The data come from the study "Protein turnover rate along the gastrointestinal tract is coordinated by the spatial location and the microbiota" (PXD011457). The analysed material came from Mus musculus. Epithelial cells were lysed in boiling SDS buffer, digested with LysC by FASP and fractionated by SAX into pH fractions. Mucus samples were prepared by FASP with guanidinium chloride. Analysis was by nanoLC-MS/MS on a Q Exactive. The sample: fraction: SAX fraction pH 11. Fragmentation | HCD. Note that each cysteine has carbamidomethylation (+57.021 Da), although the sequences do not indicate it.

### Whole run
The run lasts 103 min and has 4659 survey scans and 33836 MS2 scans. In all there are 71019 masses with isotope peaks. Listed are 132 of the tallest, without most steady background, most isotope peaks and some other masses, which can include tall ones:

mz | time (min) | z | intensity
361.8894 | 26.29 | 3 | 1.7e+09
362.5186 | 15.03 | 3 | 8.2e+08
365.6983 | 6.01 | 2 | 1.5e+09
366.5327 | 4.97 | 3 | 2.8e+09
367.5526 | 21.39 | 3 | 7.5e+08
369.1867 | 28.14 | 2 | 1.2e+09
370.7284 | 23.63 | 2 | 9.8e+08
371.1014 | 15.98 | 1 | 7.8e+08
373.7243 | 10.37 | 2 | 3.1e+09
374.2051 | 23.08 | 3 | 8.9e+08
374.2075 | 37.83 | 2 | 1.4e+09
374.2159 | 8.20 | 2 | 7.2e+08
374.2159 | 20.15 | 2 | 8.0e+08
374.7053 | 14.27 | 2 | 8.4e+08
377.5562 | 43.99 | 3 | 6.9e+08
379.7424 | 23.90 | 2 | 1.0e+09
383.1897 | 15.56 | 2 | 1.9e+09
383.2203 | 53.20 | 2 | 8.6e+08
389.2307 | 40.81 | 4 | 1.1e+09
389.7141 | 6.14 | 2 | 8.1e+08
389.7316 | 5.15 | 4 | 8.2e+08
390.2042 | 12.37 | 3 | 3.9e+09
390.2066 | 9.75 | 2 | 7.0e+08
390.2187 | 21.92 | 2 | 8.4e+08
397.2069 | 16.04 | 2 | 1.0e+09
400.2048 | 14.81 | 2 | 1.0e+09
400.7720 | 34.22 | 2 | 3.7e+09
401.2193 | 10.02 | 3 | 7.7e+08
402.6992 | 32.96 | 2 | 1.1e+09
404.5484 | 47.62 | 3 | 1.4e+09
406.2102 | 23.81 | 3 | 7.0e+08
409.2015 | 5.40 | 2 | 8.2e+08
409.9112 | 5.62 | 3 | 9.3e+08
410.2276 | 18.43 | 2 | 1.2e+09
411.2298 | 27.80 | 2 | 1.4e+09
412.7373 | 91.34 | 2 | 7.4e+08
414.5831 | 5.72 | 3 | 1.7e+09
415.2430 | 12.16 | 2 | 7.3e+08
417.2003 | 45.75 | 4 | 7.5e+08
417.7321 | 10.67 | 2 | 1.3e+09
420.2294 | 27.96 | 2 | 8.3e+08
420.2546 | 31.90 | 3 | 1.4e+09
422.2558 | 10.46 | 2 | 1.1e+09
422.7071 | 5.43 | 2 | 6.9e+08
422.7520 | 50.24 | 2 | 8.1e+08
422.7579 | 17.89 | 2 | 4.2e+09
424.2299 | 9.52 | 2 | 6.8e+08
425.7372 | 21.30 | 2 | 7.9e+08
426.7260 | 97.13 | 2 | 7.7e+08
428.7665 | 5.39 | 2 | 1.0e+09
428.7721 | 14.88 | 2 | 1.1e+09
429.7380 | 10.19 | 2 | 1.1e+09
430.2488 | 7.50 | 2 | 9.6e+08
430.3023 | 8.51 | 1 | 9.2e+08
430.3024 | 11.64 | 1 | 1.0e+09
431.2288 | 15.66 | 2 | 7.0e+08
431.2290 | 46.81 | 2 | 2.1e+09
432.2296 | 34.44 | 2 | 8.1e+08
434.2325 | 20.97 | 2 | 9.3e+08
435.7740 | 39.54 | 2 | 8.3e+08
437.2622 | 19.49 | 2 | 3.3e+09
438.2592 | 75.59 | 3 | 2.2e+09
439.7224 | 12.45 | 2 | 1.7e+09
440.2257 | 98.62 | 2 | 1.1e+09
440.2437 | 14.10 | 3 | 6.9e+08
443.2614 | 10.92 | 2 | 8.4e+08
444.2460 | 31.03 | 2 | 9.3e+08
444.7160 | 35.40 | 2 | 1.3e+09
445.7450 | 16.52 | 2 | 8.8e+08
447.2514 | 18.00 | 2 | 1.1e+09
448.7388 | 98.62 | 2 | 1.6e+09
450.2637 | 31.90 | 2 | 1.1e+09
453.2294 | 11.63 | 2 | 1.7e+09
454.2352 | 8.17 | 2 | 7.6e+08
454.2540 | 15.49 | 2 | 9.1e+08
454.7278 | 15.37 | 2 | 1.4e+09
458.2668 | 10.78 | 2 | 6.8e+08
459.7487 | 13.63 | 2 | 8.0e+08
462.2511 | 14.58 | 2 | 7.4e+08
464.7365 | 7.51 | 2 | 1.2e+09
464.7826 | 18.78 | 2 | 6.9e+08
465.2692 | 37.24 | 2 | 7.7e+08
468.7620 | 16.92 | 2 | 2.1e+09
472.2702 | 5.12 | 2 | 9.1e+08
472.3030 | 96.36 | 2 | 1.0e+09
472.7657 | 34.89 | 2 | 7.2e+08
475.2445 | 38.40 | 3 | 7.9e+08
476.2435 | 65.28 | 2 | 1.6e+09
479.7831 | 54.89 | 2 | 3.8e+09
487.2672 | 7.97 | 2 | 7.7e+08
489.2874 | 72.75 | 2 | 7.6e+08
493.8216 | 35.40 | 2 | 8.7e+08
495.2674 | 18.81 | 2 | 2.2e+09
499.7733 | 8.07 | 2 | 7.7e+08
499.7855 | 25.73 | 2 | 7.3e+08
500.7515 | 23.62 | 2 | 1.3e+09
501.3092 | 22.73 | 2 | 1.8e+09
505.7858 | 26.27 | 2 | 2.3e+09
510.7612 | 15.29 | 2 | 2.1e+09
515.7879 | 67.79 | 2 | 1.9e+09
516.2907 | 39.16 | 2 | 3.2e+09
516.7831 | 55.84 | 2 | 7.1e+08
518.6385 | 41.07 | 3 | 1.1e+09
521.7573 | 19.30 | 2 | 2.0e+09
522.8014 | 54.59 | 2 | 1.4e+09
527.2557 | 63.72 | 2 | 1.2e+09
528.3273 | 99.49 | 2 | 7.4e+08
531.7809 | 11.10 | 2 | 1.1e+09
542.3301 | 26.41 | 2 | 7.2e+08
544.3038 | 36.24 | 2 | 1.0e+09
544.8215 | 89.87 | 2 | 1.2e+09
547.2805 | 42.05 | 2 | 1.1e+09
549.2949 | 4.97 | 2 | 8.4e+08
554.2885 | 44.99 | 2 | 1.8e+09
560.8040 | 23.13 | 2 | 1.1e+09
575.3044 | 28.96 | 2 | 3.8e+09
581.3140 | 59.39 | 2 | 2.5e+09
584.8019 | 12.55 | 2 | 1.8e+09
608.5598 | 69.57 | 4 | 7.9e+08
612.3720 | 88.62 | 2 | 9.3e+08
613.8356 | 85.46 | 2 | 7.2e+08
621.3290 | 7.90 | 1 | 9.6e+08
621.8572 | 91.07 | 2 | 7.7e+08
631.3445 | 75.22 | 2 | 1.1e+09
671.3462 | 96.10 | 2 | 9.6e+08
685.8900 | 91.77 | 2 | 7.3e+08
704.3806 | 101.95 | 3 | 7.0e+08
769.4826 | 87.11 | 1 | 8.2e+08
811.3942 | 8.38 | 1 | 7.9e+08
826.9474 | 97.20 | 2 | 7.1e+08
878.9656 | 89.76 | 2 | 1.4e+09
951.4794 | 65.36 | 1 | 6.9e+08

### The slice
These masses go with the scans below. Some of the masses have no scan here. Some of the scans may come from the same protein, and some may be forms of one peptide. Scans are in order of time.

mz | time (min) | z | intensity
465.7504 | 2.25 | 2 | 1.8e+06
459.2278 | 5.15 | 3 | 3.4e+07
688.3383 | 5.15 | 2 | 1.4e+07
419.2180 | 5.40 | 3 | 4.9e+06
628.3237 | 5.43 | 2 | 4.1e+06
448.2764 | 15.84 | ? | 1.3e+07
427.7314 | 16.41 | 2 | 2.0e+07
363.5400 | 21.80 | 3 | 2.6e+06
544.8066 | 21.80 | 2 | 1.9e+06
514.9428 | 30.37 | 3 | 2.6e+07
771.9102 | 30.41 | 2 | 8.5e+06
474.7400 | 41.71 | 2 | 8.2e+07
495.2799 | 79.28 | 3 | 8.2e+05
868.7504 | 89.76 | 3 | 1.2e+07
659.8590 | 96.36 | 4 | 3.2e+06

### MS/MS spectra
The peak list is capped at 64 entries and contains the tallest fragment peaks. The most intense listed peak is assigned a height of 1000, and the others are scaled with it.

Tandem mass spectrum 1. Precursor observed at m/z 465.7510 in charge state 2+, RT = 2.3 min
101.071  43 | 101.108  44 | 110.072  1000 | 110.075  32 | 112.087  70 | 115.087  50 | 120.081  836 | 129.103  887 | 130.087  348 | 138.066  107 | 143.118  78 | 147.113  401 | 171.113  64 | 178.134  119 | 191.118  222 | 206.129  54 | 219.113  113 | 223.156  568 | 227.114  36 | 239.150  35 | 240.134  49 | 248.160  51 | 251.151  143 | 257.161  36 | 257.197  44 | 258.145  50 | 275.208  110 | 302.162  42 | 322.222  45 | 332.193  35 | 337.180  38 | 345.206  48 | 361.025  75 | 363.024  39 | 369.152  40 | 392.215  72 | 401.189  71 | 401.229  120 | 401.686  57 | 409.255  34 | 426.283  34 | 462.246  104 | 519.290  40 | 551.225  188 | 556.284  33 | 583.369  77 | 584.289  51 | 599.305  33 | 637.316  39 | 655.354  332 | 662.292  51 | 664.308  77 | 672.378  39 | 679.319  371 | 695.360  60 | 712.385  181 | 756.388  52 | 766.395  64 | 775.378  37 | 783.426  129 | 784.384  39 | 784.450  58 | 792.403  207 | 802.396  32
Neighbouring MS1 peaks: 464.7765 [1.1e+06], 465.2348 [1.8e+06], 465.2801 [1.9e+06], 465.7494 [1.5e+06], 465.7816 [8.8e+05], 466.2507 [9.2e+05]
Candidate: FASRHGQK
Reliability: almost certain
Close rivals: none
Fragment assignments: 101.071 imm Q; 101.108 imm K; 110.072 imm H; 112.087 imm R-NH3; 120.081 imm F; 129.103 y1-H2O; 130.087 y1-NH3; 147.113 y1; 191.118 a2; 219.113 b2; 257.161 y2-H2O; 258.145 y2-NH3; 332.193 y3; 392.215 y7++; 462.246 b4; 599.305 b5; 695.360 y6-NH3; 712.385 y6; 756.388 a7; 766.395 y7-NH3; 783.426 y7; 784.384 b7

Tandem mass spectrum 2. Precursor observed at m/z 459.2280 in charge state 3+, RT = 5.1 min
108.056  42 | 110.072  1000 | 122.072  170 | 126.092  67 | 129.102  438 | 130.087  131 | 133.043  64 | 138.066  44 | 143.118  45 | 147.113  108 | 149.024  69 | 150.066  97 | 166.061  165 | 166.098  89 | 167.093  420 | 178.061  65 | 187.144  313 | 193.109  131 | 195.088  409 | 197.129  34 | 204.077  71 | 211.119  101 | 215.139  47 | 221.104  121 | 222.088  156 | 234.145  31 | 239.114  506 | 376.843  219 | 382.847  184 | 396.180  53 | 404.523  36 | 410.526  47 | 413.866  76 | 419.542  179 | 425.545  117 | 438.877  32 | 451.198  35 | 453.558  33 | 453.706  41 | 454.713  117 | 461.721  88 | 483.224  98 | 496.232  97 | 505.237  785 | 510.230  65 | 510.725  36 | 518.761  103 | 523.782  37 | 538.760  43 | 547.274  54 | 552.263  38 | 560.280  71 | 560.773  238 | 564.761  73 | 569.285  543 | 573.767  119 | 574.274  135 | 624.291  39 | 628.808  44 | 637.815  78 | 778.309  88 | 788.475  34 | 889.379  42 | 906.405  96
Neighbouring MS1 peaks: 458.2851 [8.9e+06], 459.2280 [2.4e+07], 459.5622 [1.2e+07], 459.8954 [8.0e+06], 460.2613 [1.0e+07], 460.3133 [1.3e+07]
Candidate: THTLCRRCGSK
Reliability: almost certain
Close rivals: none
Fragment assignments: 110.072 imm H; 129.102 y1-H2O; 130.087 y1-NH3; 133.043 imm C(cam); 147.113 y1; 211.119 a2; 221.104 b2-H2O; 234.145 y2; 239.114 b2; 425.545 y10+++; 451.198 y4; 453.706 y7-NH3++; 518.761 y8++; 560.280 y9-H2O++; 560.773 y9-NH3++; 569.285 y9++; 628.808 y10-H2O++; 637.815 y10++; 906.405 y7-NH3

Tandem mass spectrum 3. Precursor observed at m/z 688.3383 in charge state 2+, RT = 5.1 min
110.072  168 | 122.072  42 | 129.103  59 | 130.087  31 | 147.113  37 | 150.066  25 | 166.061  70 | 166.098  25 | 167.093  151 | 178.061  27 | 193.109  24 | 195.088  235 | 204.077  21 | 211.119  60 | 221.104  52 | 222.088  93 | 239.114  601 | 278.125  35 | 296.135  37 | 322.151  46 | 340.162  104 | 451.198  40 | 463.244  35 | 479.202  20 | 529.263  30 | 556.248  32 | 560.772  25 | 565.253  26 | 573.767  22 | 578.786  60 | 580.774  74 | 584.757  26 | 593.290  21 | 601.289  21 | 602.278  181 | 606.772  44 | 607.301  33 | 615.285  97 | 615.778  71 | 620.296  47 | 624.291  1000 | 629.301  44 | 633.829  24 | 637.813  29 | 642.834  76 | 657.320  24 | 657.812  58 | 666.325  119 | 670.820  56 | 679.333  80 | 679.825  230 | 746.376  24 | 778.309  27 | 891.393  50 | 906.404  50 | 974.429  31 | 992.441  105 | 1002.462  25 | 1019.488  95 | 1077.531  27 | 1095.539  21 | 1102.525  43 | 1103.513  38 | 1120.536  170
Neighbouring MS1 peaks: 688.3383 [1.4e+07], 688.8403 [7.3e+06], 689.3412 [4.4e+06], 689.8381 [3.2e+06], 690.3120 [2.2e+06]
The same neutral mass as scan 2, at another charge and at about the same time. Recurring here: scan 2's b2, y1, y4 and y10++.
Candidate: THTLCRRCGSK
Reliability: almost certain
Close rivals: none
Fragment assignments: 110.072 imm H; 129.103 y1-H2O; 130.087 y1-NH3; 147.113 y1; 211.119 a2; 221.104 b2-H2O; 239.114 b2; 322.151 b3-H2O; 340.162 b3; 451.198 y4; 463.244 b7++; 560.772 y9-NH3++; 606.772 b10-NH3++; 607.301 y5; 615.285 b10++; 629.301 y10-NH3++; 637.813 y10++; 679.333 precursor-H2O++; 679.825 precursor-NH3++; 746.376 y6-NH3; 906.404 y7-NH3; 1019.488 y8-NH3; 1120.536 y9-NH3

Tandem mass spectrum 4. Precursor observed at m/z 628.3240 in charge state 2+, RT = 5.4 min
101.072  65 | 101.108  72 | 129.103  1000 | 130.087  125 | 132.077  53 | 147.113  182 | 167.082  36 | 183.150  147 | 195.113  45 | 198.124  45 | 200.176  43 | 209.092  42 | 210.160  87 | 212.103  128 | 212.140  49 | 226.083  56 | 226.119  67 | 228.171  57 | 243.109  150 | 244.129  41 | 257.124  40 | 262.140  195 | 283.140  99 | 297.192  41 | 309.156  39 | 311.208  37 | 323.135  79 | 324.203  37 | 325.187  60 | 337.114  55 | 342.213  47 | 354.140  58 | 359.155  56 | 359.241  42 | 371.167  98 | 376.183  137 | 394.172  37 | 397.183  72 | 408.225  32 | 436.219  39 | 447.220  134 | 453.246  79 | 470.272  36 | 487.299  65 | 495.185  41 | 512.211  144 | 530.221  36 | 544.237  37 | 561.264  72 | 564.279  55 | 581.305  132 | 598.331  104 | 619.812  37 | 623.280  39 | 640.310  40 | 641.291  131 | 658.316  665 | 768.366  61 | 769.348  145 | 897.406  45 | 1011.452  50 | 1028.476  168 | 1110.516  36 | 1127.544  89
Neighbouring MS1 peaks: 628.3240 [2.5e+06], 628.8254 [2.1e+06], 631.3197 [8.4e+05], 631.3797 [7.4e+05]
Candidate: KVNQQPNANDK
Reliability: almost certain
Close rivals: none
Fragment assignments: 101.072 imm Q; 101.108 a1; 129.103 y1-H2O; 130.087 y1-NH3; 147.113 y1; 198.124 QP-CO internal; 200.176 a2; 210.160 b2-H2O; 212.103 PN internal; 226.119 QP internal; 228.171 b2; 243.109 NQ internal; 244.129 y2-H2O; 257.124 QQ internal; 262.140 y2; 283.140 PNA internal; 324.203 b3-H2O; 325.187 b3-NH3; 342.213 b3; 359.155 y3-NH3; 371.167 NQQ internal; 376.183 y3; 397.183 PNAN internal; 447.220 y4; 453.246 b4-NH3; 470.272 b4; 512.211 PNAND internal; 544.237 y5-NH3; 561.264 y5; 564.279 y10++; 581.305 b5-NH3; 598.331 b5; 619.812 precursor-NH3++; 640.310 y6-H2O; 641.291 y6-NH3; 658.316 y6; 768.366 y7-H2O; 769.348 y7-NH3; 897.406 y8-NH3; 1011.452 y9-NH3; 1028.476 y9; 1110.516 y10-NH3; 1127.544 y10

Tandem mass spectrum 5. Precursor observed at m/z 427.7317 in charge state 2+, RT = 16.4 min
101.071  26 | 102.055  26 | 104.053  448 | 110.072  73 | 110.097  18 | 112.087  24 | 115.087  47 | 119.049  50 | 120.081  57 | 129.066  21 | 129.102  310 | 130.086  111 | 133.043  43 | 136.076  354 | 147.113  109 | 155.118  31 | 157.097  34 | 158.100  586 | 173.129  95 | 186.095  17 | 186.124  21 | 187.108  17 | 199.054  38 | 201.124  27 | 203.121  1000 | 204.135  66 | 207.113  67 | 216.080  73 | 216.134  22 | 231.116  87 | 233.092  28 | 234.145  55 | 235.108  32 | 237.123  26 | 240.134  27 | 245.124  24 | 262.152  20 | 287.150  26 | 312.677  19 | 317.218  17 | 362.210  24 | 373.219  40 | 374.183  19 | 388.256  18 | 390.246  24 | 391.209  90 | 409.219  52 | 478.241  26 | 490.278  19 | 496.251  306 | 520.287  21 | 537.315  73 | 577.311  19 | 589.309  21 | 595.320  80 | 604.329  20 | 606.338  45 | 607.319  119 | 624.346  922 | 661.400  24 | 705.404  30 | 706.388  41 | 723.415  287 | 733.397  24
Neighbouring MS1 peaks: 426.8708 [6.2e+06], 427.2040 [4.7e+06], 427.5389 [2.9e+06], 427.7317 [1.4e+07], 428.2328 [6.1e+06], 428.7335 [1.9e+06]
Candidate: MVSFRSK
Reliability: almost certain
Close rivals: none
Fragment assignments: 104.053 imm M; 112.087 imm R-NH3; 120.081 imm F; 129.102 y1-H2O; 130.086 y1-NH3; 147.113 y1; 187.108 VS internal; 203.121 a2; 207.113 SF-CO internal; 216.134 y2-H2O; 231.116 b2; 234.145 y2; 235.108 SF internal; 312.677 y5++; 362.210 y6++; 373.219 y3-NH3; 390.246 y3; 391.209 SFR internal; 478.241 SFRS internal; 490.278 VSFR internal; 520.287 y4-NH3; 537.315 y4; 606.338 y5-H2O; 607.319 y5-NH3; 624.346 y5; 705.404 y6-H2O; 706.388 y6-NH3; 723.415 y6

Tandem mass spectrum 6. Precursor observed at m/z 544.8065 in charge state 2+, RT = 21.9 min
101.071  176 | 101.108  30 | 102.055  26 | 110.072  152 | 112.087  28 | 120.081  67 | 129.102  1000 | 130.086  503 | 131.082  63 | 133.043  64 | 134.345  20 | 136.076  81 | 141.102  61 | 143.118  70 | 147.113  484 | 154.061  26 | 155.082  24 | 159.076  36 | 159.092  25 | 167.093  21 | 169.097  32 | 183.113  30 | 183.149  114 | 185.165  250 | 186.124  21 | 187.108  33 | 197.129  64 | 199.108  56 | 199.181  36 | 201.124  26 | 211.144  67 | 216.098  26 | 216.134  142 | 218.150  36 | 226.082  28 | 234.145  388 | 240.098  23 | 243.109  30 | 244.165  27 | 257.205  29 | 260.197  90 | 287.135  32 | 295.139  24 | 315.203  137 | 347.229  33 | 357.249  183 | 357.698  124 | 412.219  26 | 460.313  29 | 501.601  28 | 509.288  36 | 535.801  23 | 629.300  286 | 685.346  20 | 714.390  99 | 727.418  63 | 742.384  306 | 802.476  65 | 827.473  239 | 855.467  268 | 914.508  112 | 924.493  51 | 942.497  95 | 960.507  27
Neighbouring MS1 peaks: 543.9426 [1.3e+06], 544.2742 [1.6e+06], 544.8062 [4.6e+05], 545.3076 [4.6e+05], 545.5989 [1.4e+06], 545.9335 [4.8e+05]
Candidate: ASQARDLLSK
Reliability: almost certain
Close rivals: none
Fragment assignments: 101.071 imm Q; 101.108 imm K; 112.087 imm R-NH3; 129.102 y1-H2O; 130.086 y1-NH3; 131.082 a2; 147.113 y1; 159.076 b2; 183.113 LS-H2O internal; 201.124 LS internal; 216.098 SQ internal; 216.134 y2-H2O; 234.145 y2; 287.135 b3; 347.229 y3; 460.313 y4; 509.288 y9++; 535.801 precursor-H2O++; 629.300 b6; 714.390 a7; 742.384 b7; 802.476 y7; 827.473 a8; 855.467 b8; 914.508 a9; 924.493 b9-H2O; 942.497 b9

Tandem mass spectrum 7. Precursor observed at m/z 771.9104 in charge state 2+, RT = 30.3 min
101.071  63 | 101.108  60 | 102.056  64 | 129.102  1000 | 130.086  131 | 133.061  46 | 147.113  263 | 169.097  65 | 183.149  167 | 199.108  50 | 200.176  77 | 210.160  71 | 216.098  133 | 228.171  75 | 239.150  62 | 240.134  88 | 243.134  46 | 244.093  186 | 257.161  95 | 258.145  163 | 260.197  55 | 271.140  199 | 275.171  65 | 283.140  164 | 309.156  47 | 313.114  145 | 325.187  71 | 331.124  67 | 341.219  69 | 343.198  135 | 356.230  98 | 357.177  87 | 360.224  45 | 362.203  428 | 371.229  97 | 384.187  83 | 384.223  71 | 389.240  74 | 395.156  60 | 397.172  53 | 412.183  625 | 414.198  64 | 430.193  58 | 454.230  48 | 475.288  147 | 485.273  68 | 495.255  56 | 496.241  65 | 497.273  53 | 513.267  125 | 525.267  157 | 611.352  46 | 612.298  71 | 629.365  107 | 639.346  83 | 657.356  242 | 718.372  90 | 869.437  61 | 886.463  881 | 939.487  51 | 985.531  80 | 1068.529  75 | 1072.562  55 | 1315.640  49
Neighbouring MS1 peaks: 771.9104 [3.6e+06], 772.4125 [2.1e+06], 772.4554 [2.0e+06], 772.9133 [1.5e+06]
Candidate: KVDQSVPANEISQK
Reliability: almost certain
Close rivals: none
Fragment assignments: 101.071 imm Q; 101.108 a1; 102.056 imm E; 129.102 y1-H2O; 130.086 y1-NH3; 147.113 y1; 169.097 PA internal; 200.176 a2; 210.160 b2-H2O; 216.098 QS internal; 228.171 b2; 243.134 EI internal; 244.093 DQ internal; 257.161 y2-H2O; 258.145 y2-NH3; 275.171 y2; 283.140 PAN internal; 313.114 DQS-H2O internal; 325.187 b3-H2O; 331.124 DQS internal; 343.198 b3; 357.177 NEI internal; 362.203 y3; 412.183 PANE internal; 430.193 VDQS internal; 454.230 b4-NH3; 475.288 y4; 525.267 PANEI internal; 612.298 PANEIS internal; 629.365 a6; 639.346 b6-H2O; 657.356 b6; 718.372 y6; 869.437 y8-NH3; 886.463 y8; 939.487 b9; 985.531 y9; 1068.529 b10; 1072.562 y10; 1315.640 y12

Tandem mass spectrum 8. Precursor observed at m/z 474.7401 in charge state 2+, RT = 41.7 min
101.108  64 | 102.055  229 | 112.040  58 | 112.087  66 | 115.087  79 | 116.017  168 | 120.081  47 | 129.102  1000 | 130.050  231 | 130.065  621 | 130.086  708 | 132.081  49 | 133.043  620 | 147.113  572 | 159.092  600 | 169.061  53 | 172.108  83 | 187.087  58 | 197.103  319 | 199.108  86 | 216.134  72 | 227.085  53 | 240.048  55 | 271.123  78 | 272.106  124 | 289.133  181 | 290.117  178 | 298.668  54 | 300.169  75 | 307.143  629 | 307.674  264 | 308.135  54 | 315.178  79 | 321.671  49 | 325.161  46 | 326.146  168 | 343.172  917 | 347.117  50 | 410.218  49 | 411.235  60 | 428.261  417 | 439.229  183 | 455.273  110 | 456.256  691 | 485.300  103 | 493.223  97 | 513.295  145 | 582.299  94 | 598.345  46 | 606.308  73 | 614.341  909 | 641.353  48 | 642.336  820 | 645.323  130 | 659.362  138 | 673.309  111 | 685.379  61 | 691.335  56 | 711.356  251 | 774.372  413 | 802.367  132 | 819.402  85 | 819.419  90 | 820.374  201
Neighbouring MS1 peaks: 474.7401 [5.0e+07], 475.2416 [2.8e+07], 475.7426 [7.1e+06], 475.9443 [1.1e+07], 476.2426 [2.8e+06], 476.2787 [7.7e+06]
Candidate: [+42.0106]-SGRLWCK
Reliability: almost certain
Close rivals: none
Fragment assignments: 101.108 imm K; 102.055 a1; 112.087 imm R-NH3; 129.102 y1-H2O; 130.050 b1; 130.086 y1-NH3; 133.043 imm C(cam); 147.113 y1; 159.092 imm W; 169.061 b2-H2O; 289.133 y2-H2O; 290.117 y2-NH3; 300.169 LW internal; 307.143 y2; 315.178 a3; 321.671 b5++; 325.161 b3-H2O; 326.146 b3-NH3; 343.172 b3; 347.117 WC internal; 410.218 y6++; 428.261 a4; 439.229 b4-NH3; 456.256 b4; 493.223 y3; 513.295 GRLW internal; 606.308 y4; 614.341 a5; 642.336 b5; 774.372 a6; 802.367 b6

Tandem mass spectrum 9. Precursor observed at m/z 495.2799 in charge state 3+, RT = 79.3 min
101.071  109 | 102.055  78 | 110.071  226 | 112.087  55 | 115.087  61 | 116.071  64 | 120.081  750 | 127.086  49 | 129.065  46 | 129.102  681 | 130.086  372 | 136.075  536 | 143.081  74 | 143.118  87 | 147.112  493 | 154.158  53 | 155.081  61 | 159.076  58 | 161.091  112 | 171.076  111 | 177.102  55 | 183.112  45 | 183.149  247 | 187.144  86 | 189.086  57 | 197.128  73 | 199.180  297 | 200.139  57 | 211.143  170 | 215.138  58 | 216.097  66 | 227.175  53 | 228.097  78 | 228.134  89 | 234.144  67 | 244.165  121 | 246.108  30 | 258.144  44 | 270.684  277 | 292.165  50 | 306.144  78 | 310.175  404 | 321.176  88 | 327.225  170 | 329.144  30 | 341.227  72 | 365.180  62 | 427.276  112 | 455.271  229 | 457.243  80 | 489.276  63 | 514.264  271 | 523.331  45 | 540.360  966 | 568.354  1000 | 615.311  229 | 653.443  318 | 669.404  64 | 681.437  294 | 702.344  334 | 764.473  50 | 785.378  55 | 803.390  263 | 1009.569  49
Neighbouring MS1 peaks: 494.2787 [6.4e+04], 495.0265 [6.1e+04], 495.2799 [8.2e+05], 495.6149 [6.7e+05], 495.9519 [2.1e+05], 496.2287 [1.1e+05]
Candidate: LARGGILTSTGFYK
Reliability: almost certain
Close rivals: none
Fragment assignments: 112.087 imm R-NH3; 120.081 imm F; 129.102 y1-H2O; 130.086 y1-NH3; 136.075 imm Y; 147.112 y1; 159.076 TG internal; 161.091 TS-CO internal; 171.076 TS-H2O internal; 187.144 LT-CO internal; 189.086 TS internal; 197.128 LT-H2O internal; 199.180 IL-CO internal; 215.138 LT internal; 227.175 IL internal; 228.097 STG-H2O internal; 228.134 GGI internal; 246.108 STG internal; 292.165 y2-H2O; 306.144 TGF internal; 310.175 y2; 341.227 b3; 427.276 a5; 455.271 b5; 457.243 y3; 489.276 precursor-H2O+++; 514.264 y4; 540.360 a6; 568.354 b6; 615.311 y5; 653.443 a7; 681.437 b7; 702.344 y6; 764.473 b8-H2O; 785.378 y7-H2O; 803.390 y7; 1009.569 b11-H2O

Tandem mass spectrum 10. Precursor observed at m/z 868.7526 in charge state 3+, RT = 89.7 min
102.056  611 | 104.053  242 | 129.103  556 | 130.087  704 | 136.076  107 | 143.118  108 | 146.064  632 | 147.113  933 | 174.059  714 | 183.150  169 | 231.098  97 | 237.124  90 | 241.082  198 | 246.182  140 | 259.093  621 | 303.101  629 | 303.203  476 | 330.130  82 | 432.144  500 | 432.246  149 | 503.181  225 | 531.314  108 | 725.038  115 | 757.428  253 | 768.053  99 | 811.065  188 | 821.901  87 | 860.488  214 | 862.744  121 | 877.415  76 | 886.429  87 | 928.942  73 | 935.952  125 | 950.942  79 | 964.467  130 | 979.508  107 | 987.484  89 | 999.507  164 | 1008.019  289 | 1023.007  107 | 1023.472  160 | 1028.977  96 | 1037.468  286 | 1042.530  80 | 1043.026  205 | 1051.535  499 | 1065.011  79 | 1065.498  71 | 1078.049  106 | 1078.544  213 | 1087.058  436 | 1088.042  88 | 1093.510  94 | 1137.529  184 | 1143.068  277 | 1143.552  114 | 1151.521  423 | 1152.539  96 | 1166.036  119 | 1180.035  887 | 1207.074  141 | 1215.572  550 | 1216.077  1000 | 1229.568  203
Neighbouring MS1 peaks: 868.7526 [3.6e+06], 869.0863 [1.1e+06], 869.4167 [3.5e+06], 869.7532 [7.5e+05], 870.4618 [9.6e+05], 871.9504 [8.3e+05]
Candidate: [+42.0106]-MEEASGSAGNDRVRNLQSEVEGVK
Reliability: almost certain
Close rivals: none
Fragment assignments: 102.056 imm E; 104.053 imm M; 129.103 y1-H2O; 130.087 y1-NH3; 146.064 a1; 147.113 y1; 174.059 b1; 231.098 EE-CO internal; 241.082 EE-H2O internal; 246.182 y2; 259.093 EE internal; 303.101 b2; 303.203 y3; 330.130 EEA internal; 432.144 b3; 432.246 y4; 503.181 b4; 531.314 y5; 725.038 y21+++; 757.428 y13++; 768.053 y22+++; 811.065 y23+++; 862.744 precursor-H2O+++; 979.508 y18++; 999.507 y19-NH3++; 1008.019 y19++; 1037.468 b19++; 1042.530 y20-H2O++; 1043.026 y20-NH3++; 1051.535 y20++; 1078.049 y21-H2O++; 1078.544 y21-NH3++; 1087.058 y21++; 1143.068 y22-NH3++; 1151.521 b21++; 1180.035 b22++; 1229.568 b23++

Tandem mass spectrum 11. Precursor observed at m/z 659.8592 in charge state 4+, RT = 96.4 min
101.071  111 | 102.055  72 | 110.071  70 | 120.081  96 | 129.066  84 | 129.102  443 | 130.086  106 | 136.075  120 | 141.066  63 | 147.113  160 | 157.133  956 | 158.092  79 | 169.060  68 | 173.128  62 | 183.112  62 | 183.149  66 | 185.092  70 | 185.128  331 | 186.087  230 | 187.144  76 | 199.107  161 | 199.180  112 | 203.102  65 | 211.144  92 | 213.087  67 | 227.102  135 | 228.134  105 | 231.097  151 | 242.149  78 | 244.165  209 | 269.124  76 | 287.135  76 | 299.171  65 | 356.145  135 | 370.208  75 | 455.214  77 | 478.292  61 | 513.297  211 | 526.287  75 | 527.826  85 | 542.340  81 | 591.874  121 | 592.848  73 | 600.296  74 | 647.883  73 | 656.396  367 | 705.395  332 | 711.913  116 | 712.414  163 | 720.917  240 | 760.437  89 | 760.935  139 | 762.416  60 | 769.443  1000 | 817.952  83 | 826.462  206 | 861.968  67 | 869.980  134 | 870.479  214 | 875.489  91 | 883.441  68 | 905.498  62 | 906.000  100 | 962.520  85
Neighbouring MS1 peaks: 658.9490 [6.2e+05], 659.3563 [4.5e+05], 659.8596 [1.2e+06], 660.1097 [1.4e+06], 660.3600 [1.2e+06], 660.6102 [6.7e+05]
Candidate: AIGQTELNASNPEEVLQLAAQRRK
Reliability: almost certain
Close rivals: none
Fragment assignments: 101.071 imm Q; 102.055 imm E; 129.102 y1-H2O; 130.086 y1-NH3; 147.113 y1; 157.133 a2; 158.092 GQ-CO internal; 185.128 b2; 186.087 GQ internal; 199.107 PE-CO internal; 203.102 TE-CO internal; 213.087 TE-H2O internal; 227.102 PE internal; 228.134 LN internal; 231.097 TE internal; 242.149 b3; 269.124 GQT-H2O internal; 287.135 GQT internal; 299.171 IGQ internal; 356.145 PEE internal; 370.208 b4; 455.214 PEEV internal; 513.297 y13+++; 542.340 y9++; 591.874 y10++; 600.296 b6; 647.883 y11-NH3++; 656.396 y11++; 711.913 y12-H2O++; 712.414 y6-NH3; 720.917 y12++; 760.437 y13-H2O++; 760.935 y13-NH3++; 769.443 y13++; 817.952 y14-NH3++; 826.462 y14++; 869.980 y15++; 870.479 y15++ M+1; 905.498 y16++; 906.000 y16++ M+1; 962.520 y17++

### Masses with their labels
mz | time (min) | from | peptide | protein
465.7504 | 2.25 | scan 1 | FASRHGQK | Polr2b (or a close relative)
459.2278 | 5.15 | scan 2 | THTLCRRCGSK | Rpl37
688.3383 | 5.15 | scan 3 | THTLCRRCGSK | Rpl37
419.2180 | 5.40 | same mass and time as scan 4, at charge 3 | KVNQQPNANDK | Usp14
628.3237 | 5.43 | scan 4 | KVNQQPNANDK | Usp14
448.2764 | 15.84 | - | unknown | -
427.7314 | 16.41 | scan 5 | MVSFRSK | Usp14
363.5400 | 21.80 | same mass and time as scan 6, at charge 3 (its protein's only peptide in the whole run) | ASQARDLLSK | Mapk10 (or a close relative) (rests on one peptide)
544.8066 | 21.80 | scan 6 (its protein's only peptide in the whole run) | ASQARDLLSK | Mapk10 (or a close relative) (rests on one peptide)
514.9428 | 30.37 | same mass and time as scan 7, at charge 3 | KVDQSVPANEISQK | Mrps31
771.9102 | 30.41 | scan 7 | KVDQSVPANEISQK | Mrps31
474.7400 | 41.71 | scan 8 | [+42.0106]-SGRLWCK | Rpl35a
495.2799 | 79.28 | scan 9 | LARGGILTSTGFYK | Arid2
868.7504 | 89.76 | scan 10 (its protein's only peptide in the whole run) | [+42.0106]-MEEASGSAGNDRVRNLQSEVEGVK | Vamp8 (rests on one peptide)
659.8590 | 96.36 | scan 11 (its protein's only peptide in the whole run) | AIGQTELNASNPEEVLQLAAQRRK | Ints8 (rests on one peptide)

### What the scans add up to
- Scans 4 and 5: 2 peptides of Ubiquitin carboxyl-terminal hydrolase 14 (Usp14, Q9JMA1). These scans cover residues 367-373 and 381-391 of its 493 residues.